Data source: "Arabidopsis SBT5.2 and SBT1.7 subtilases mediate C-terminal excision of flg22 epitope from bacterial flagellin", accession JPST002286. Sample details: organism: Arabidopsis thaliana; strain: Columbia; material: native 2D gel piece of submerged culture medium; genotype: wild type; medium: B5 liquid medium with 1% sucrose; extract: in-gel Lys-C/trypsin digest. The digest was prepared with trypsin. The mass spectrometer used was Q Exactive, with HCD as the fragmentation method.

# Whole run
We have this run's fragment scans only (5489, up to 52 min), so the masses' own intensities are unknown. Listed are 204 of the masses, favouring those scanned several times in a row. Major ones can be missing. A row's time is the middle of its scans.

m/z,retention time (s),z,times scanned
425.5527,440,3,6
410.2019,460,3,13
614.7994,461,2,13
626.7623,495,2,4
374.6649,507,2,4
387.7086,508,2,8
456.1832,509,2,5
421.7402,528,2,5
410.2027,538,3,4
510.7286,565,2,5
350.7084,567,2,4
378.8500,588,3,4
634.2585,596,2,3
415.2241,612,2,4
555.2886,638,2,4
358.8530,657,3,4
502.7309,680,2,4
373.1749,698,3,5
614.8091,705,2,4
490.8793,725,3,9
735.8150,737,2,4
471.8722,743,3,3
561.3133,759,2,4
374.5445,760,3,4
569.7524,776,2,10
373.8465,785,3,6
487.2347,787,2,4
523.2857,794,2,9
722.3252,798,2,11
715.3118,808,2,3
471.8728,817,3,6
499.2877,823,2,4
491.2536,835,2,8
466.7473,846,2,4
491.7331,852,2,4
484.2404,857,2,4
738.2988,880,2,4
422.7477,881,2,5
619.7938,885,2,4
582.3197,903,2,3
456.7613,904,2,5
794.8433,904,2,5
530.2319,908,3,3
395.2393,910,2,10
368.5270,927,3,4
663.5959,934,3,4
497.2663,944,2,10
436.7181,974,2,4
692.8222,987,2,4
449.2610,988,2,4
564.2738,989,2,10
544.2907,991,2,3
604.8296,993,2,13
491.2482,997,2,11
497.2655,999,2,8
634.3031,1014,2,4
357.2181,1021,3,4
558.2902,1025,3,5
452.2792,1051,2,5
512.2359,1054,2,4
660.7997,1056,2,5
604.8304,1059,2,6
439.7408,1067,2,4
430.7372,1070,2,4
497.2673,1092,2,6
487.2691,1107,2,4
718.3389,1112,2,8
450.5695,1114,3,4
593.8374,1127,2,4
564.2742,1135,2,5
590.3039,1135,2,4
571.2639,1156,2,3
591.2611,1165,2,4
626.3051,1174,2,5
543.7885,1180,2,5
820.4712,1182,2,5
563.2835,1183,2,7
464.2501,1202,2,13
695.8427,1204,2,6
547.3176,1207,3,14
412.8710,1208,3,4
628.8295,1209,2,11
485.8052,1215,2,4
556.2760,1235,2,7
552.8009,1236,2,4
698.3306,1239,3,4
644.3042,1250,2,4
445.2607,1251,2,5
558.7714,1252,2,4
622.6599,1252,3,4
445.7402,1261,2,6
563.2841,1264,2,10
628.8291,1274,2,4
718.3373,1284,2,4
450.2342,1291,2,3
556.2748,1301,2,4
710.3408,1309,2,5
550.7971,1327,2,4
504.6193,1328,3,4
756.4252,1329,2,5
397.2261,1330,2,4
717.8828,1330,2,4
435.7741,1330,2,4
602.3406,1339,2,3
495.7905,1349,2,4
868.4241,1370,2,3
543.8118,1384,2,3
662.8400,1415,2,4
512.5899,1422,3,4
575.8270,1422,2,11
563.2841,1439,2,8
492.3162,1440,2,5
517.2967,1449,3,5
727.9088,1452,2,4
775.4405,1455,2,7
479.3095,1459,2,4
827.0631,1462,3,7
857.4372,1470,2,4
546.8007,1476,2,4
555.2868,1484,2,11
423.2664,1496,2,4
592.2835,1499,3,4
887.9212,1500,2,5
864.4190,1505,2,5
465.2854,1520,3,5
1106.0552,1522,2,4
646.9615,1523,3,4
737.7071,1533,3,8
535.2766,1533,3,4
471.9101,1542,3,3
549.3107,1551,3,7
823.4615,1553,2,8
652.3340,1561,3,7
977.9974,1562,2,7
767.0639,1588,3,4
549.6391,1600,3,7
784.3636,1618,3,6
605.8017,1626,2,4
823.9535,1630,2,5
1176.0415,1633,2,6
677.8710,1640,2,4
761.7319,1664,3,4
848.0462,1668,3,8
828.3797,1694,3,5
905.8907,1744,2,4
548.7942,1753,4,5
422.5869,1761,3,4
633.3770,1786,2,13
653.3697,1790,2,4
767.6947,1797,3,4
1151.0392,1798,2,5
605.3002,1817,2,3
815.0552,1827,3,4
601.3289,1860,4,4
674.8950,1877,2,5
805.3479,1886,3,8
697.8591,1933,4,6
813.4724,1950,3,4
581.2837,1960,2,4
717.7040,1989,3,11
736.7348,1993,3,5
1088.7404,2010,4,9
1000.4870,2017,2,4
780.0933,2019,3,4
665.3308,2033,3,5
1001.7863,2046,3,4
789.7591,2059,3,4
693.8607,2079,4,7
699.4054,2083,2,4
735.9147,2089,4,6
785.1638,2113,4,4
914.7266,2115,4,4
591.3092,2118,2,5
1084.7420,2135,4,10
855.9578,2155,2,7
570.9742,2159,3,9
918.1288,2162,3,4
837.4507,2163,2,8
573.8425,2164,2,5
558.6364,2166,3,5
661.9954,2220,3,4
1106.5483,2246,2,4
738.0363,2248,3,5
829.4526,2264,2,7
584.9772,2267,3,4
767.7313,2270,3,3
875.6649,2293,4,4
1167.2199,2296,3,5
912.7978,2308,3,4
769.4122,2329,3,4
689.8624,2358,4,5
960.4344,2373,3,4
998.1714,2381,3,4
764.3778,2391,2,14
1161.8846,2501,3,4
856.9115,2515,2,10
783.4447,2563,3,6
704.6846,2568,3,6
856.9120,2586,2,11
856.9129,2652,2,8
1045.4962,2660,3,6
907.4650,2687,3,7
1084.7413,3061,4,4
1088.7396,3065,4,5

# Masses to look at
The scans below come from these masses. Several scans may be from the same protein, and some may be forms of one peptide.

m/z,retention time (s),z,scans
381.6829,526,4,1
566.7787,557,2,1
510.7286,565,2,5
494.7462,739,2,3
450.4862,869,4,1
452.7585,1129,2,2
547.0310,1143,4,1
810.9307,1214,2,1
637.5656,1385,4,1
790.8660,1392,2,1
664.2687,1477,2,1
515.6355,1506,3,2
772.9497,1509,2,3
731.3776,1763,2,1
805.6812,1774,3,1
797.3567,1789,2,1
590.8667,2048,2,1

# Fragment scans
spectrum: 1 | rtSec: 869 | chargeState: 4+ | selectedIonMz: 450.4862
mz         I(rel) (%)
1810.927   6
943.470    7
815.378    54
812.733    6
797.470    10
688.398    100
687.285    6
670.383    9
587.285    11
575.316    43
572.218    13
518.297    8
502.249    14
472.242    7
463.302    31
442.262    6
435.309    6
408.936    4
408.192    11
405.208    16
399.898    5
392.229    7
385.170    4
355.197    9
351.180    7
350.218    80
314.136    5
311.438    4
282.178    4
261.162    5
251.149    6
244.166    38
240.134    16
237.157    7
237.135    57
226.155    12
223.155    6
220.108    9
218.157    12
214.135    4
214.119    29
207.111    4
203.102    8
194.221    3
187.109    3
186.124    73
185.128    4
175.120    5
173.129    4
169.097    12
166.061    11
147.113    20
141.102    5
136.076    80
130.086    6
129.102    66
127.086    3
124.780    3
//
Fragment matches: 147.113 -> y1, 244.166 -> y2, 187.109 -> y3++, 502.249 -> y4, 815.378 -> y7, 408.192 -> y7++, 943.470 -> y8, 472.242 -> y8++, 587.285 -> y10++, 237.135 -> b2, 350.218 -> b3, 463.302 -> b4, 129.102 -> y1-H2O, 130.086 -> y1-NH3, 226.155 -> y2-H2O, 355.197 -> y3-H2O, 435.309 -> a4, 223.155 -> int HI-CO, 251.149 -> int HI, 314.136 -> int PTD, 572.218 -> int PTDEE, 136.076 -> immonium Y
Best candidate: VHIIYTEKPTDEEPK (near certain)

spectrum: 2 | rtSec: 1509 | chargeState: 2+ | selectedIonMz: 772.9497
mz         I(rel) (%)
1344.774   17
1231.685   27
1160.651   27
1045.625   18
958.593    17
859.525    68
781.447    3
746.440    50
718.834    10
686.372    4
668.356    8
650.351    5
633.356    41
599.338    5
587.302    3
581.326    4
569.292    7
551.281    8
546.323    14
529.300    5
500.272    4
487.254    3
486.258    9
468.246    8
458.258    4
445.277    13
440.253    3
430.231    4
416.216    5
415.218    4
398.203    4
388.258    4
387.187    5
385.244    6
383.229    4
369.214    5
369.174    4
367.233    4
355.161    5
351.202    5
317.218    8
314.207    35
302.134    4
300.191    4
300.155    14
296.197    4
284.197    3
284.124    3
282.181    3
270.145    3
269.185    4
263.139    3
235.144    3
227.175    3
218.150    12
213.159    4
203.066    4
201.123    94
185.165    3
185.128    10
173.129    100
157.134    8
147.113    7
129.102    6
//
Fragment matches: 147.113 -> y1, 218.150 -> y2, 317.218 -> y3, 388.258 -> y4, 445.277 -> y5, 546.323 -> y6, 633.356 -> y7, 746.440 -> y8, 859.525 -> y9, 958.593 -> y10, 1045.625 -> y11, 1160.651 -> y12, 1231.685 -> y13, 1344.774 -> y14, 201.123 -> b2, 314.207 -> b3, 385.244 -> b4, 500.272 -> b5, 587.302 -> b6, 686.372 -> b7, 129.102 -> y1-H2O, 300.191 -> y3-NH3, 529.300 -> y6-NH3, 296.197 -> b3-H2O, 367.233 -> b4-H2O, 569.292 -> b6-H2O, 668.356 -> b7-H2O, 781.447 -> b8-H2O, 173.129 -> a2, 157.134 -> int LA-CO, 185.128 -> int LA, 185.165 -> int VL-CO, 203.066 -> int DS, 213.159 -> int VL, 227.175 -> int II, 284.124 -> int DSV-H2O, 284.197 -> int VLA, 300.155 -> int LAD, 302.134 -> int DSV, 387.187 -> int LADS, 415.218 -> int DSVI
Best candidate: TVLADSVIISTGAVAK (near certain)

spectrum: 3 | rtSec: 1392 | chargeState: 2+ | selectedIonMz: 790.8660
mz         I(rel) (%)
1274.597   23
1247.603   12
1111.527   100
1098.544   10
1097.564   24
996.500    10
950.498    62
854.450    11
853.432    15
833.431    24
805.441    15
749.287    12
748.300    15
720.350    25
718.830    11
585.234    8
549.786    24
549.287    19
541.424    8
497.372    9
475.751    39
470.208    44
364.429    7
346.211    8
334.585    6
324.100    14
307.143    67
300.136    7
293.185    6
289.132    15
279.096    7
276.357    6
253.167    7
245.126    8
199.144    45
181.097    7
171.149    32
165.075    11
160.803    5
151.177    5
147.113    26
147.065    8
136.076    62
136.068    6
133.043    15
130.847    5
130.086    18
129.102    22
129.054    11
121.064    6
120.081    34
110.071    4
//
Fragment matches: 147.113 -> y1, 307.143 -> y2, 470.208 -> y3, 585.234 -> y4, 748.300 -> y5, 720.350 -> b6, 833.431 -> b7, 996.500 -> b8, 1111.527 -> b9, 1274.597 -> b10, 129.102 -> y1-H2O, 130.086 -> y1-NH3, 289.132 -> y2-H2O, 253.167 -> b2-NH3, 805.441 -> a7, 279.096 -> int YD, 324.100 -> int YC[+57.0215], 120.081 -> immonium F, 133.043 -> immonium C(cam), 136.076 -> immonium Y
Best candidate: IRDGFMIYDYC[+57.0215]K (near certain)

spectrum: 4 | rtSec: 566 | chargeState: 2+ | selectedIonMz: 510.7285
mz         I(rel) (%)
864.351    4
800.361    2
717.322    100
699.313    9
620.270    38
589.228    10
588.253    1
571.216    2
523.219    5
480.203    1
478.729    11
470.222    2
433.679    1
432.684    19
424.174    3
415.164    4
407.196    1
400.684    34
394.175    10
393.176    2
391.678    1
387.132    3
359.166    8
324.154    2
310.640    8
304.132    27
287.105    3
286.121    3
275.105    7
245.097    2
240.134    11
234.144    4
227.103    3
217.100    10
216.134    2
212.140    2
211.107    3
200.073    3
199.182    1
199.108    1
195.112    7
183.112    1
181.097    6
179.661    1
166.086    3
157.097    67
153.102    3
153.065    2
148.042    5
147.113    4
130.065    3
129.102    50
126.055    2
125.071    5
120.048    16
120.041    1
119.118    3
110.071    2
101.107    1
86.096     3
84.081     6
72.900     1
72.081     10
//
Fragment matches: 147.113 -> y1, 234.144 -> y2, 394.175 -> y3, 523.219 -> y4, 620.270 -> y5, 310.640 -> y5++, 717.322 -> y6, 359.166 -> y6++, 864.351 -> y7, 432.684 -> y7++, 157.097 -> b2, 304.132 -> b3, 216.134 -> y2-H2O, 699.313 -> y6-H2O, 800.361 -> y7-CH4SO, 400.684 -> y7-CH4SO++, 424.174 -> y7-NH3++, 240.134 -> b3-CH4SO, 286.121 -> b3-H2O, 129.102 -> a2, 478.729 -> precursor-CH4SO++, 195.112 -> int PP, 199.108 -> int PE-CO, 217.100 -> int M[+15.9949]P-CO, 227.103 -> int PE, 245.097 -> int M[+15.9949]P, 324.154 -> int PPE, 387.132 -> int PEC[+57.0215], 571.216 -> int PPEC[+57.0215]S, 72.081 -> immonium V, 84.081 -> immonium K-NH3, 101.107 -> immonium K
Best candidate: GVM[+15.9949]PPEC[+57.0215]SK (near certain)

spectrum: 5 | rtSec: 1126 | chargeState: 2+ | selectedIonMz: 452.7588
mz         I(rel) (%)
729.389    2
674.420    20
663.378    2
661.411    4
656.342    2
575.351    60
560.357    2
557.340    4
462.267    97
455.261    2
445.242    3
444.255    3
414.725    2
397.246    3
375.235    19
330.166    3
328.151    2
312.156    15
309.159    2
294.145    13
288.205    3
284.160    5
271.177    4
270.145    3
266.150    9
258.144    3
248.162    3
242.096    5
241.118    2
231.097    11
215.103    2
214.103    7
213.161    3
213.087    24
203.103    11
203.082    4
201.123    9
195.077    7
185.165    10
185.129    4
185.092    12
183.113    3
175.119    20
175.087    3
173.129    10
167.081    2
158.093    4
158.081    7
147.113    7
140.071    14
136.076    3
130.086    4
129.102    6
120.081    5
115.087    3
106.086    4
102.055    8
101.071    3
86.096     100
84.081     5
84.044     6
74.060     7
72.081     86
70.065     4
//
Fragment matches: 175.119 -> y1, 288.205 -> y2, 375.235 -> y3, 462.267 -> y4, 575.351 -> y5, 674.420 -> y6, 231.097 -> b2, 330.166 -> b3, 158.093 -> y1-NH3, 271.177 -> y2-NH3, 444.255 -> y4-H2O, 445.242 -> y4-NH3, 557.340 -> y5-H2O, 213.087 -> b2-H2O, 312.156 -> b3-H2O, 102.055 -> a1, 203.103 -> a2, 173.129 -> int TV-CO, 183.113 -> int TV-H2O, 185.165 -> int VL-CO, 201.123 -> int TV, 213.161 -> int VL, 72.081 -> immonium V, 74.060 -> immonium T, 84.044 -> immonium E-H2O, 86.096 -> immonium L/I
Best candidate: ETVLSSLR (near certain)

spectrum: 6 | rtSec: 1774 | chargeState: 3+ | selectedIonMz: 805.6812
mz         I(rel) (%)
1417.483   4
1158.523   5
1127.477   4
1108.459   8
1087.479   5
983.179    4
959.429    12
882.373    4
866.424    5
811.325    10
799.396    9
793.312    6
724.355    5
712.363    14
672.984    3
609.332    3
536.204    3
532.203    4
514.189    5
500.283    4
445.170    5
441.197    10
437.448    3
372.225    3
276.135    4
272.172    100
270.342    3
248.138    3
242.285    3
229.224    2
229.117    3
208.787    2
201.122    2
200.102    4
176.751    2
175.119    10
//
Fragment matches: 175.119 -> y1, 272.172 -> y2, 500.283 -> y4, 712.363 -> y6, 799.396 -> y7, 959.429 -> y8, 1087.479 -> y9, 1158.523 -> y10, 276.135 -> b2, 811.325 -> b7, 445.170 -> b4-NH3, 532.203 -> b5-NH3, 793.312 -> b7-H2O, 1108.459 -> b10-H2O, 248.138 -> a2, 200.102 -> int AQ, 201.122 -> int DI-CO, 229.117 -> int DI, 441.197 -> int PDLD
Best candidate: QFEGSFDIDSMAQC[+57.0215]SPDLDPR (near certain)

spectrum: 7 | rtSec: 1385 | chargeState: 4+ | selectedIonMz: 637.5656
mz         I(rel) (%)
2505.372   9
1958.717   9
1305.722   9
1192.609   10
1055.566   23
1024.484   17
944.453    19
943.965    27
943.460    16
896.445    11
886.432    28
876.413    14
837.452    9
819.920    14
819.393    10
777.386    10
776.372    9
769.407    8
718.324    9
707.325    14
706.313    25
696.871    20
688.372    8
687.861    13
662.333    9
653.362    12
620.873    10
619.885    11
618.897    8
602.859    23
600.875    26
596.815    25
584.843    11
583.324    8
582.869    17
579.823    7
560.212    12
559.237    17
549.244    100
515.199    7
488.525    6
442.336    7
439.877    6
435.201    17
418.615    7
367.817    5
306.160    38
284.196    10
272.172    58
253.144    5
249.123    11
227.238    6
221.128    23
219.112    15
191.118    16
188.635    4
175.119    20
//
Fragment matches: 175.119 -> y1, 306.160 -> y2, 435.201 -> y3, 549.244 -> y4, 662.333 -> y5, 776.372 -> y6, 219.112 -> b2, 1055.566 -> b9, 1192.609 -> b10, 596.815 -> b10++, 1305.722 -> b11, 653.362 -> b11++, 696.871 -> b12++, 886.432 -> b15++, 943.460 -> b16++, 687.861 -> b12-H2O++, 769.407 -> b13-H2O++, 819.920 -> b14-H2O++, 191.118 -> a2, 943.965 -> b16++ M+1
Best candidate: FAVNRPEQIHLSYTDNINEMR (near certain)

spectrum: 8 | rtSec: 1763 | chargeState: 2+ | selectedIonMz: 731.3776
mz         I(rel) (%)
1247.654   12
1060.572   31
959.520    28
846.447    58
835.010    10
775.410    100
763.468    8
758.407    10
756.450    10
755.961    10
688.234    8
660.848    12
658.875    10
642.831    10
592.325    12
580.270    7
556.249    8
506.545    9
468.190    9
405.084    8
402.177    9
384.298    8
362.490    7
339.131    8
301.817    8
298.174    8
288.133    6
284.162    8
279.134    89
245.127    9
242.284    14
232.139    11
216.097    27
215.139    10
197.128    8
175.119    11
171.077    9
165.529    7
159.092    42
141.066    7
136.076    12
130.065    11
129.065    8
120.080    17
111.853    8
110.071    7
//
Fragment matches: 175.119 -> y1, 232.139 -> y2, 775.410 -> y7, 846.447 -> y8, 959.520 -> y9, 1060.572 -> y10, 216.097 -> b2, 402.177 -> b3, 197.128 -> int TL-H2O, 215.139 -> int TL, 245.127 -> int PF, 288.133 -> int WT, 120.080 -> immonium F, 159.092 -> immonium W
Best candidate: TNWTLAPFVAEGR (near certain)

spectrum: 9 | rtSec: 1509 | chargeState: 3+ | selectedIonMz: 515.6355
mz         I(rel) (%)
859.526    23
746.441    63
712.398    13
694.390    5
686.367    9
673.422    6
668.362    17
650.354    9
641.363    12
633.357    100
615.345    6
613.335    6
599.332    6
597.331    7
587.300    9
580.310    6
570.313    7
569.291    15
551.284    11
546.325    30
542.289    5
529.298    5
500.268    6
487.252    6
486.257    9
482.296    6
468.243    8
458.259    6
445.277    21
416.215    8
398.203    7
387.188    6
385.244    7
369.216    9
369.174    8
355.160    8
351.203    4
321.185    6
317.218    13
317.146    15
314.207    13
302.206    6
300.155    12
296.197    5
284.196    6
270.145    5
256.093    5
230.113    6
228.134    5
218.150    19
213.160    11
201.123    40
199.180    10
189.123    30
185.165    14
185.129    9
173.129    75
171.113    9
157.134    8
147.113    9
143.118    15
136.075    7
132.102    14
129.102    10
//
Same neutral mass as scan 2, at another charge and at about the same time. The peaks in common include that scan's y1, y2, y3, y5, y6, y7, y8 and y9.
Fragment matches: 147.113 -> y1, 218.150 -> y2, 317.218 -> y3, 445.277 -> y5, 546.325 -> y6, 633.357 -> y7, 746.441 -> y8, 859.526 -> y9, 201.123 -> b2, 314.207 -> b3, 385.244 -> b4, 500.268 -> b5, 587.300 -> b6, 686.367 -> b7, 129.102 -> y1-H2O, 529.298 -> y6-NH3, 615.345 -> y7-H2O, 296.197 -> b3-H2O, 569.291 -> b6-H2O, 668.362 -> b7-H2O, 173.129 -> a2, 143.118 -> int AV-CO, 157.134 -> int LA-CO, 171.113 -> int AV, 185.129 -> int LA, 185.165 -> int VL-CO, 213.160 -> int VL, 228.134 -> int GAV, 230.113 -> int TGA, 284.196 -> int VLA, 300.155 -> int LAD, 317.146 -> int STGA, 387.188 -> int LADS
Best candidate: TVLADSVIISTGAVAK (near certain)

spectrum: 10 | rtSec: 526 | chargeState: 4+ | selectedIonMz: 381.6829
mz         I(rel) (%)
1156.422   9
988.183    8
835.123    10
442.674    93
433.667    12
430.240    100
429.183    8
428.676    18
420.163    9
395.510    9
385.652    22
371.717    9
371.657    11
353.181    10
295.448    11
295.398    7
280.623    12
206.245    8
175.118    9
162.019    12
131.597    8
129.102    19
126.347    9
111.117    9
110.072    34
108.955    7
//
Fragment matches: 175.118 -> y1, 430.240 -> y4, 385.652 -> b6++, 442.674 -> b7++, 295.448 -> b7+++, 433.667 -> b7-H2O++, 110.072 -> immonium H
Best candidate: HQDHDHNPLPGTR (very likely)

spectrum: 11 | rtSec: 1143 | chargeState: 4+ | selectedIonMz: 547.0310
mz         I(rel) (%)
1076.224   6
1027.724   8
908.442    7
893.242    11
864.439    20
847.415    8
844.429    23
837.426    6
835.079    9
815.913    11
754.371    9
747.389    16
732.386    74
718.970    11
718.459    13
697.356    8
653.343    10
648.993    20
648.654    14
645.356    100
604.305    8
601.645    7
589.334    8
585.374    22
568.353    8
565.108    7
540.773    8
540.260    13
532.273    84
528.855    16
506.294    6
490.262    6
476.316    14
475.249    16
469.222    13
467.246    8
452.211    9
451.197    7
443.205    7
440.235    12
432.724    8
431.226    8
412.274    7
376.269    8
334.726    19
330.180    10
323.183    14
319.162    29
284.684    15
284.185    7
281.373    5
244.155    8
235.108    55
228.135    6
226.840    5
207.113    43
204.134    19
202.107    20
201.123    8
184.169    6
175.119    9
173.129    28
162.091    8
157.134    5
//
Fragment matches: 175.119 -> y1, 469.222 -> y3, 540.260 -> y4, 653.343 -> y5, 864.439 -> y7, 432.724 -> y7++, 747.389 -> y12++, 815.913 -> y13++, 844.429 -> y14++, 648.654 -> y17+++, 847.415 -> y7-NH3, 648.993 -> y17+++ M+1
Best candidate: GAIGAQGHFRPTQPNLAYMR (very likely)

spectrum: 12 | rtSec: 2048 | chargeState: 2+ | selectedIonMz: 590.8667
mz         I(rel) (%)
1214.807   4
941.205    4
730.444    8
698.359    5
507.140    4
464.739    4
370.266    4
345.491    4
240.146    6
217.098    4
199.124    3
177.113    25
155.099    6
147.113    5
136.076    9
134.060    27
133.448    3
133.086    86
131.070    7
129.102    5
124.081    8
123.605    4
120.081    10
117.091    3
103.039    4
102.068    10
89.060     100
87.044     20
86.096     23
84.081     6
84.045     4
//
Fragment matches: no ion series assigned
Best candidate: unassigned

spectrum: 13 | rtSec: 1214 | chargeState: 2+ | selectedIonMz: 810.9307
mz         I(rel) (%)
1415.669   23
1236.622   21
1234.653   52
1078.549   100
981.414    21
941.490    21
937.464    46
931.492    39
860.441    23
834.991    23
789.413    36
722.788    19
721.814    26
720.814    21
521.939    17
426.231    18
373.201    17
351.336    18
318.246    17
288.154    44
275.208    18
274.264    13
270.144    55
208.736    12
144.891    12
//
Fragment matches: 275.208 -> y2, 789.413 -> y7, 860.441 -> y8, 931.492 -> y9, 1078.549 -> y10, 1234.653 -> y12, 288.154 -> b3, 270.144 -> b3-H2O, 426.231 -> b5-H2O
Best candidate: TSVVGVFAAGDVQDKK (very likely)

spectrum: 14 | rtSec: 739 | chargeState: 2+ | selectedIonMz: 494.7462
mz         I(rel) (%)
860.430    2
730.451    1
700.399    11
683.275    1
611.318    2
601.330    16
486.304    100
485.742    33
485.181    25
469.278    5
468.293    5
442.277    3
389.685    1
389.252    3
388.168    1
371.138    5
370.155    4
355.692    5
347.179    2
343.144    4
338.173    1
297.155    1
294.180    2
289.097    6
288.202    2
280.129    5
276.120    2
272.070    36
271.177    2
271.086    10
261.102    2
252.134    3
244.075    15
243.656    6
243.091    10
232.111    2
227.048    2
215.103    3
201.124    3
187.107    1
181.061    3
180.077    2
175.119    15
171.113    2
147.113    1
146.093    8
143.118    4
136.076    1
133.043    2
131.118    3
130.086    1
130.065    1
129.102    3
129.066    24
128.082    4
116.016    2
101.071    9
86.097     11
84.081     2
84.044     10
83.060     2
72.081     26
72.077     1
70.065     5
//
Fragment matches: 175.119 -> y1, 288.202 -> y2, 389.252 -> y3, 486.304 -> y4, 243.656 -> y4++, 601.330 -> y5, 700.399 -> y6, 860.430 -> y7, 289.097 -> b2, 388.168 -> b3, 271.177 -> y2-NH3, 468.293 -> y4-H2O, 469.278 -> y4-NH3, 271.086 -> b2-H2O, 272.070 -> b2-NH3, 370.155 -> b3-H2O, 371.138 -> b3-NH3, 485.181 -> b4-H2O, 101.071 -> a1, 261.102 -> a2, 485.742 -> precursor-H2O++, 187.107 -> int VD-CO, 215.103 -> int VD, 70.065 -> immonium P, 72.081 -> immonium V, 84.044 -> immonium Q-NH3, 86.097 -> immonium L/I, 133.043 -> immonium C(cam)
Best candidate: QC[+57.0215]VDPTIR (near certain)

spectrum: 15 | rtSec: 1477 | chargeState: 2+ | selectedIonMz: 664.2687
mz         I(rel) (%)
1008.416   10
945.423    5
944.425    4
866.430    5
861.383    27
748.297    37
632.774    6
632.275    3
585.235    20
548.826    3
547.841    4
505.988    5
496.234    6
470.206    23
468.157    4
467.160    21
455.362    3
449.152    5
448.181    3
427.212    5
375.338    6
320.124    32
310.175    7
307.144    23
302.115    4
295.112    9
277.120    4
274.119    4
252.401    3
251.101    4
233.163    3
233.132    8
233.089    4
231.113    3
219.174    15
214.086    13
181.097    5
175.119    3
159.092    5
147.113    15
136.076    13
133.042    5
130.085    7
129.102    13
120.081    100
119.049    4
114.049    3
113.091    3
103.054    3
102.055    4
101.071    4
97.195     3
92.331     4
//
Relative to scan 3, the neutral mass is about 253.19 Da lighter. The peaks in common include that scan's y1, y2, y3, y4 and y5. Moved by the same mass: scan 3's b6 to 467.160 (b4 here).
Fragment matches: 147.113 -> y1, 307.144 -> y2, 470.206 -> y3, 585.235 -> y4, 748.297 -> y5, 861.383 -> y6, 1008.416 -> y7, 320.124 -> b3, 467.160 -> b4, 129.102 -> y1-H2O, 130.085 -> y1-NH3, 302.115 -> b3-H2O, 449.152 -> b4-H2O, 632.275 -> precursor-CH4SO++, 295.112 -> int FM[+15.9949], 120.081 -> immonium F, 133.042 -> immonium C(cam), 136.076 -> immonium Y
Best candidate: DGFM[+15.9949]IYDYC[+57.0215]K (near certain)

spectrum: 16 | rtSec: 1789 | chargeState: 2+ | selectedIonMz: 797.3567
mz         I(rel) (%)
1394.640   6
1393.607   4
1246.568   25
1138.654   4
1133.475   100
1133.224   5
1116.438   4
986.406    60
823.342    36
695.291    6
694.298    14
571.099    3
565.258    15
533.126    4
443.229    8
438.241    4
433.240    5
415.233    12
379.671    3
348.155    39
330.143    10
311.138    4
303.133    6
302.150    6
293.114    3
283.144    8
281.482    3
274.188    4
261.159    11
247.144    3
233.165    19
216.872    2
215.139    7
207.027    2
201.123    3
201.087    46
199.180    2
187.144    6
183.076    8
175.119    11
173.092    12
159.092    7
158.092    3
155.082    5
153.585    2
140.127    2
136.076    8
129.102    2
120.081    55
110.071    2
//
Fragment matches: 175.119 -> y1, 274.188 -> y2, 565.258 -> y4, 694.298 -> y5, 823.342 -> y6, 986.406 -> y7, 1133.475 -> y8, 1246.568 -> y9, 201.087 -> b2, 348.155 -> b3, 158.092 -> y1-NH3, 1116.438 -> y8-NH3, 183.076 -> b2-H2O, 330.143 -> b3-H2O, 443.229 -> b4-H2O, 173.092 -> a2, 233.165 -> int FI-CO, 261.159 -> int FI, 283.144 -> int FY-CO, 293.114 -> int YE, 311.138 -> int FY, 120.081 -> immonium F, 136.076 -> immonium Y
Best candidate: EAFIFYEEC[+57.0215]MVR (near certain)

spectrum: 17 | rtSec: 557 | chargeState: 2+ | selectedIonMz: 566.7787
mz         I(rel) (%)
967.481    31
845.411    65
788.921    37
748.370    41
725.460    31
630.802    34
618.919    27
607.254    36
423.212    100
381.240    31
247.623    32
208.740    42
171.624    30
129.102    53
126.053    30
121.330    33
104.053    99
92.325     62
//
Fragment matches: 748.370 -> y6, 845.411 -> y7, 423.212 -> y7++, 129.102 -> a2, 104.053 -> immonium M
Best candidate: GVMPPEC[+57.0215]SKK (toss-up)

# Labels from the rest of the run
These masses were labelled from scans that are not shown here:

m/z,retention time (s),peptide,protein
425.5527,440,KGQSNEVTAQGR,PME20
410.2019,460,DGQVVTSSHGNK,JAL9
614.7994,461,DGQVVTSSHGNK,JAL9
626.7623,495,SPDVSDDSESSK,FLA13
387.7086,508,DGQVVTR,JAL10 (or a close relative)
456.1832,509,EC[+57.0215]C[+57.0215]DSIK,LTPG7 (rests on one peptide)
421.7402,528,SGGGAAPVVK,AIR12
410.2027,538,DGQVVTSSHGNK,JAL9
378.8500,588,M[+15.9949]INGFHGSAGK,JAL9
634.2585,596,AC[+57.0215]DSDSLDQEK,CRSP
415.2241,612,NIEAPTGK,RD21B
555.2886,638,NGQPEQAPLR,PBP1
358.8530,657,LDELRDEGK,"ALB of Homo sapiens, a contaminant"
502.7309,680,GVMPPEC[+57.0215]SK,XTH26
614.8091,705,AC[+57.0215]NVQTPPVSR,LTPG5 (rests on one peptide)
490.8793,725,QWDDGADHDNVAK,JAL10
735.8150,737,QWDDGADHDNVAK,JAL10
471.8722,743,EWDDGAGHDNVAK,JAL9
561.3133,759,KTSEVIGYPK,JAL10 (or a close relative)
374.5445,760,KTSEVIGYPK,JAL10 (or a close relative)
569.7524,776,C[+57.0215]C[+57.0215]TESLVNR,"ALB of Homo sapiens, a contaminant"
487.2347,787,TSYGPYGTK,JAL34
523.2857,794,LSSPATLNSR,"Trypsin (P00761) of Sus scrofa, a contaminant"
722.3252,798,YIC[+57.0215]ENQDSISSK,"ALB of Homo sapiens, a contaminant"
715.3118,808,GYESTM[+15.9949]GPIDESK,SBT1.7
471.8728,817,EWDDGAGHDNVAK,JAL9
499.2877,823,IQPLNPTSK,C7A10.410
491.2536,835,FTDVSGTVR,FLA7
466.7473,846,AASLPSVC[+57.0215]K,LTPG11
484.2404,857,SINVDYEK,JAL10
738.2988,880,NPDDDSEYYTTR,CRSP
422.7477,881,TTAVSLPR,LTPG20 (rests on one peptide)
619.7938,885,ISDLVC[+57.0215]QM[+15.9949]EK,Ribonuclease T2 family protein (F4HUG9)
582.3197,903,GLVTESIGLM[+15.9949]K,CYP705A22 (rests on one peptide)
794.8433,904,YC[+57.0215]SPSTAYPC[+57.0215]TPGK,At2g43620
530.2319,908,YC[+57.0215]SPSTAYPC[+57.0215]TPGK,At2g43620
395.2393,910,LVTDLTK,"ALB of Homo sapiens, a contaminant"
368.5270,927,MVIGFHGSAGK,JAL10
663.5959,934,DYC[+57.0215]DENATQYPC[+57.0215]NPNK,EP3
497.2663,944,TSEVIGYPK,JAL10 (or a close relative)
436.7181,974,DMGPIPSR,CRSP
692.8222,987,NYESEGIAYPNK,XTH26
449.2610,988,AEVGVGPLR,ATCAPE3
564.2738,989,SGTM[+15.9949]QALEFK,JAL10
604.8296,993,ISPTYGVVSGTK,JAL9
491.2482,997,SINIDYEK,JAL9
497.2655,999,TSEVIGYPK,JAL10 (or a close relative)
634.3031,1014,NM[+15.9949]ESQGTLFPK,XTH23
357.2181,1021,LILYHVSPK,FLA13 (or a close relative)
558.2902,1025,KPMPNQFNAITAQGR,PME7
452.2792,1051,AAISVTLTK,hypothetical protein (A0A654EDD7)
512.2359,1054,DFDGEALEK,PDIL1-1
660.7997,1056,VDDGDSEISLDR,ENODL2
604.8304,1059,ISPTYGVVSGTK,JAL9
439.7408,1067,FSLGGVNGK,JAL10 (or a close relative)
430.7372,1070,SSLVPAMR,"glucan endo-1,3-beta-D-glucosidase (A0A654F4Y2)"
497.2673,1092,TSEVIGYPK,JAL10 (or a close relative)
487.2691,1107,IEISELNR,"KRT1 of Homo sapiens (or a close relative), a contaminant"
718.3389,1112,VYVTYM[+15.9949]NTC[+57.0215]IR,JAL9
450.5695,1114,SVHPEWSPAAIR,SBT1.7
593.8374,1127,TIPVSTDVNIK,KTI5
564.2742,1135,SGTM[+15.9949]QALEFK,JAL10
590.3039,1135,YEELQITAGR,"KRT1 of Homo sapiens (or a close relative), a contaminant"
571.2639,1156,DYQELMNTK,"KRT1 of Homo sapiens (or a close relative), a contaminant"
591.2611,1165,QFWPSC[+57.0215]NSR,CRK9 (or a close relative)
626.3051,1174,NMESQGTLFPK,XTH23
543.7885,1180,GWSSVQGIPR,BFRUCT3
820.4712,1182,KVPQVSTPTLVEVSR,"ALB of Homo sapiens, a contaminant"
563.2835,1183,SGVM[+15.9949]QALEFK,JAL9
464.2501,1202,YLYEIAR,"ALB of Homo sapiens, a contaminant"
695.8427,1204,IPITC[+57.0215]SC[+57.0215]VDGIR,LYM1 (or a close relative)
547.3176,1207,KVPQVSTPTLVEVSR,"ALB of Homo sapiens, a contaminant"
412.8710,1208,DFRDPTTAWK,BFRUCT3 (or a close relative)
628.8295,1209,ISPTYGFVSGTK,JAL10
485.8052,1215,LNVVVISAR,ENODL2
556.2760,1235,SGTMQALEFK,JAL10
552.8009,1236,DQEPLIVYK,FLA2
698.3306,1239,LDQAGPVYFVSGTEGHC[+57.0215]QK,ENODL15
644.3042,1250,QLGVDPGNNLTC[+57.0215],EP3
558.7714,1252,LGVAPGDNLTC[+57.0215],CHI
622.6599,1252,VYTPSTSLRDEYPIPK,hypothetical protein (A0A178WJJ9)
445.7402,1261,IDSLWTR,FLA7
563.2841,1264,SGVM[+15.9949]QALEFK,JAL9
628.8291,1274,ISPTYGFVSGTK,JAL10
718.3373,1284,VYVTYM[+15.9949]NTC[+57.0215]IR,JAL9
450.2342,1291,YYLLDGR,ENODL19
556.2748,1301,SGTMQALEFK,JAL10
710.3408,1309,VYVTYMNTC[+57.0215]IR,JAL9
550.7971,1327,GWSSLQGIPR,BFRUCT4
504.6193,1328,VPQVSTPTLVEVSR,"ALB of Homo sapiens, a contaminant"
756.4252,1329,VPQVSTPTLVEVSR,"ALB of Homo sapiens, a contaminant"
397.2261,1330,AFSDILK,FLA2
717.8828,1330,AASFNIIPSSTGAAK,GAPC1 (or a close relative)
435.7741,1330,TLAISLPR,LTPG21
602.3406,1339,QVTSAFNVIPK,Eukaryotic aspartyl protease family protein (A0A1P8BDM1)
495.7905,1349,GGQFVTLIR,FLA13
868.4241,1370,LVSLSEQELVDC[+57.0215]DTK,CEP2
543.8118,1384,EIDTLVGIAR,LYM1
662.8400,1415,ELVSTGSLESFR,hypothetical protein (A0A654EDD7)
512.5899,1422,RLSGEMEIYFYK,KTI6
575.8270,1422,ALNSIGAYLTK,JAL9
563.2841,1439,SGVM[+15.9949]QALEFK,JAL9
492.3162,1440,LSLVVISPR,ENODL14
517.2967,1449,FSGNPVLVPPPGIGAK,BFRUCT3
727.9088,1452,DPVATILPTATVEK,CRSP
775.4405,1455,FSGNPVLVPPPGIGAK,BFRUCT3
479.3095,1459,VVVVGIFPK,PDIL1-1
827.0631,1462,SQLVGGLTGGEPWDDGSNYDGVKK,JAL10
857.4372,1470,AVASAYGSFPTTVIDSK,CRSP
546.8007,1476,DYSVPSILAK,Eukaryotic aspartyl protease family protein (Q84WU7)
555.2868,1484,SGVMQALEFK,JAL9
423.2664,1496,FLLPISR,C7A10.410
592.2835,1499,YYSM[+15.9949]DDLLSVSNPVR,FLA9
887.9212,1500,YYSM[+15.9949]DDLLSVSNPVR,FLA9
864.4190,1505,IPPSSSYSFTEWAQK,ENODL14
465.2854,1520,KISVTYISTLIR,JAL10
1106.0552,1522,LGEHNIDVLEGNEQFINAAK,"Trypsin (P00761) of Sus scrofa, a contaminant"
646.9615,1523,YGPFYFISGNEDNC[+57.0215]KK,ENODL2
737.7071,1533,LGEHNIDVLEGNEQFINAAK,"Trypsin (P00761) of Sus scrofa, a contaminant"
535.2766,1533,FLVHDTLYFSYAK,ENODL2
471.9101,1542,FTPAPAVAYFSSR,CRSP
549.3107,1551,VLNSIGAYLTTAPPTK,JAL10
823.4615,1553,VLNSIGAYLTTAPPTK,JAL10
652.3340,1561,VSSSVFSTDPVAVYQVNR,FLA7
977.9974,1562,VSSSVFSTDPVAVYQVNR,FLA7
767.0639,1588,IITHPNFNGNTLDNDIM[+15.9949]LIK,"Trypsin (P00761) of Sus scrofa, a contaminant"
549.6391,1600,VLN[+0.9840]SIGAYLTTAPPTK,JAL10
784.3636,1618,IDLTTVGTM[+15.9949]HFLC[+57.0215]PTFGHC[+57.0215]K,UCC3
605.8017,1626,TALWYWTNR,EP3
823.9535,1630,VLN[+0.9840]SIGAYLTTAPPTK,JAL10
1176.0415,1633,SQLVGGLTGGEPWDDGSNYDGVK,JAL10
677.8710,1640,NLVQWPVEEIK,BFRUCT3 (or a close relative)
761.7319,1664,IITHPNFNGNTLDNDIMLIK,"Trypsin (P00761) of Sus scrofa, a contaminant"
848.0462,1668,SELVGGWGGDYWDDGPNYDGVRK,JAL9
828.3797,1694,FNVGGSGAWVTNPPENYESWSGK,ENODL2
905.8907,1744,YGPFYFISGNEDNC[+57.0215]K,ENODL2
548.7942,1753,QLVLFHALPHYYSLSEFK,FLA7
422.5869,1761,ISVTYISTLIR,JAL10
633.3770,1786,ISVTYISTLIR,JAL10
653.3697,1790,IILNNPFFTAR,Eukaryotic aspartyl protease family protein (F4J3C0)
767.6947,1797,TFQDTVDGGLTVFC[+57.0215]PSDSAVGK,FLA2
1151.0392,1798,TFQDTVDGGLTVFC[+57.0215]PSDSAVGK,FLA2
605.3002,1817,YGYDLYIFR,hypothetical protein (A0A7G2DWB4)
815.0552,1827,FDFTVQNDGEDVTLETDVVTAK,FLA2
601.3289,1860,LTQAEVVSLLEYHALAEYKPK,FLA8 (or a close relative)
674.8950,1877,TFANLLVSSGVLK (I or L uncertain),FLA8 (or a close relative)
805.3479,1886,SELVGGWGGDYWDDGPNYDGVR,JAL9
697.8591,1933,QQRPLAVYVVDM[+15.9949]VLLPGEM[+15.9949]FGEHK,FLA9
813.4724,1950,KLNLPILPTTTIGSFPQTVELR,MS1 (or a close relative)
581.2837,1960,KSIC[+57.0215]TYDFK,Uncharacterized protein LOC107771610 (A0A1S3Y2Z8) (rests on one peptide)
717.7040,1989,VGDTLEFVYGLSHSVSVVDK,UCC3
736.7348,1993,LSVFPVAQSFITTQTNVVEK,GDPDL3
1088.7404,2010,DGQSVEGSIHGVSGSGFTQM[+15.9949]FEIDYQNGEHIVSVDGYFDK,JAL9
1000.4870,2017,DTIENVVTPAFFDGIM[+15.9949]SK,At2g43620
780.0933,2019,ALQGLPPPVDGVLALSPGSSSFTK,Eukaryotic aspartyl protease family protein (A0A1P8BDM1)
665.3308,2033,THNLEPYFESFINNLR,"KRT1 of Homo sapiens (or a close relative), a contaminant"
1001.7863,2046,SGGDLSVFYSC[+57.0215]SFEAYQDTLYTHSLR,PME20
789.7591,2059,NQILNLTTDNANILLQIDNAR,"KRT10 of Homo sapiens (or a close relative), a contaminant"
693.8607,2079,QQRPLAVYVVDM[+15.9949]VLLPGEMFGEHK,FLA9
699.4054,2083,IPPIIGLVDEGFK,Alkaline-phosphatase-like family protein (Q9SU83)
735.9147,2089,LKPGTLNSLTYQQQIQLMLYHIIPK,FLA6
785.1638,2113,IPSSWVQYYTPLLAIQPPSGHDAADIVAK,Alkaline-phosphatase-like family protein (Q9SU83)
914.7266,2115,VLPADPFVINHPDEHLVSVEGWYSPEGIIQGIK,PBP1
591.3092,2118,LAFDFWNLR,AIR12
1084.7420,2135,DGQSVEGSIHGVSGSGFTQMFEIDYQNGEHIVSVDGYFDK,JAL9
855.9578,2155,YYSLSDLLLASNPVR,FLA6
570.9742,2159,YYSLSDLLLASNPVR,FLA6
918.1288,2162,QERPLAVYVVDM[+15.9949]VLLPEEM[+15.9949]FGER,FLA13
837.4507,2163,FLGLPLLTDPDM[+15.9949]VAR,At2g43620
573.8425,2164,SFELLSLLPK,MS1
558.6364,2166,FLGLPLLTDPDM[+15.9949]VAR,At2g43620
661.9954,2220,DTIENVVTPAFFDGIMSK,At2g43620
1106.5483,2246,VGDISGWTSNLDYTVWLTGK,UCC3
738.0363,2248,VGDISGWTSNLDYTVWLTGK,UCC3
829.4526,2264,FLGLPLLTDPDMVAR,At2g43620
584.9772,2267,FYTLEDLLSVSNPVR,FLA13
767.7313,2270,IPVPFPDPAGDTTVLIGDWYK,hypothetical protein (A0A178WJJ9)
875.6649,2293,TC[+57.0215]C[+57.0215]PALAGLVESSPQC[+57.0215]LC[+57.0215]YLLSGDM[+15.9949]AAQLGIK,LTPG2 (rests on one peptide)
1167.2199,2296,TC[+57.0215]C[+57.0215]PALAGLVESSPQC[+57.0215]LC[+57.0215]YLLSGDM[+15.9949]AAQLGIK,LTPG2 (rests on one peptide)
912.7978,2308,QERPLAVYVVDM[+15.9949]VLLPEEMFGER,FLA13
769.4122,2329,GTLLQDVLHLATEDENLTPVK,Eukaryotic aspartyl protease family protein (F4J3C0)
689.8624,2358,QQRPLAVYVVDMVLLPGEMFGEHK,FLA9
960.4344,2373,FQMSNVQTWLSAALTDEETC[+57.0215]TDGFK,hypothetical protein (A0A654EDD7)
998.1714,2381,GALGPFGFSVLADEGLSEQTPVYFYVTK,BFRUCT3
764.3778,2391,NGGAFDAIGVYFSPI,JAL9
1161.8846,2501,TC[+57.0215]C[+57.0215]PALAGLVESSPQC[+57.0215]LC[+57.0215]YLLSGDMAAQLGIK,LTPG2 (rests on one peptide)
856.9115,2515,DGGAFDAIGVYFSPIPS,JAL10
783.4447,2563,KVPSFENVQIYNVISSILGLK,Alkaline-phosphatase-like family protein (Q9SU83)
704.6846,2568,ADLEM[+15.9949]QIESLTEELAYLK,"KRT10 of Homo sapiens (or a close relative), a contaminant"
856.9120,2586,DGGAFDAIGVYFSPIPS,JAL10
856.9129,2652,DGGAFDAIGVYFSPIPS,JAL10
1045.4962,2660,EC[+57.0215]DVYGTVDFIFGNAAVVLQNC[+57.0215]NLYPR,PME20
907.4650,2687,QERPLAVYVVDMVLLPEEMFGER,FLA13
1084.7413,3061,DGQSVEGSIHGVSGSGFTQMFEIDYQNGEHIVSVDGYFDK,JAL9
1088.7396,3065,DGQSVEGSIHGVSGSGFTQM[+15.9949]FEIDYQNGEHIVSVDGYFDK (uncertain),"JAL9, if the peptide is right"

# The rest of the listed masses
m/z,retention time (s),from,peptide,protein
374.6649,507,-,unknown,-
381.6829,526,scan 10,HQDHDHNPLPGTR,PAP9
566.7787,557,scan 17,GVMPPEC[+57.0215]SKK (uncertain),"XTH26, if the peptide is right"
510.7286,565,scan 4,GVM[+15.9949]PPEC[+57.0215]SK,XTH26
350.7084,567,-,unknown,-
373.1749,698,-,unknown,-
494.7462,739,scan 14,QC[+57.0215]VDPTIR,XTH26
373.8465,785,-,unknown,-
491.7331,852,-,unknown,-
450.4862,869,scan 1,VHIIYTEKPTDEEPK,Inhibitor I9 domain-containing protein (Q8LAP0)
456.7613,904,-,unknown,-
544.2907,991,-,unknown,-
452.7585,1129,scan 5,ETVLSSLR,CRRSP4
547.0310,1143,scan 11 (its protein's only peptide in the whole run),GAIGAQGHFRPTQPNLAYMR,XYN5 (rests on one peptide)
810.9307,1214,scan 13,TSVVGVFAAGDVQDKK,NTR2
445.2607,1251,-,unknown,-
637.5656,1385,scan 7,FAVNRPEQIHLSYTDNINEMR,PAP9
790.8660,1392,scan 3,IRDGFMIYDYC[+57.0215]K,XTH26
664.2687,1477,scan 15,DGFM[+15.9949]IYDYC[+57.0215]K,XTH26
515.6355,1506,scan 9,TVLADSVIISTGAVAK,NTR2
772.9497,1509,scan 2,TVLADSVIISTGAVAK,NTR2
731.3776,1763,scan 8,TNWTLAPFVAEGR,XTH26
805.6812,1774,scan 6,QFEGSFDIDSMAQC[+57.0215]SPDLDPR,CRRSP4
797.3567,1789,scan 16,EAFIFYEEC[+57.0215]MVR,CRRSP4
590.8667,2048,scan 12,unknown,-

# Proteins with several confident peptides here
- Scans 2, 9 and 13: 2 peptides of Thioredoxin reductase 2 (NTR2, Q39242, Arabidopsis thaliana). These scans cover residues 160-175 and 335-350 of its 383 residues.
- Scans 3, 4, 8, 14 and 15: 5 peptides of Probable xyloglucan endotransglucosylase/hydrolase protein 26 (XTH26, Q9SVV2, Arabidopsis thaliana). These scans cover residues 204-216, 233-240, 263-274 and 281-289 of its 292 residues. Scan 17 may belong here too.
- Scans 5, 6 and 16: 3 peptides of Cysteine-rich repeat secretory protein 4 (CRRSP4, Q9CAC7, Arabidopsis thaliana). These scans cover residues 58-65, 120-131 and 197-217 of its 305 residues.
- Scans 7 and 10: 2 peptides of Probable inactive purple acid phosphatase 9 (PAP9, Q9ZQ81, Arabidopsis thaliana). These scans cover residues 113-125 and 138-158 of its 651 residues.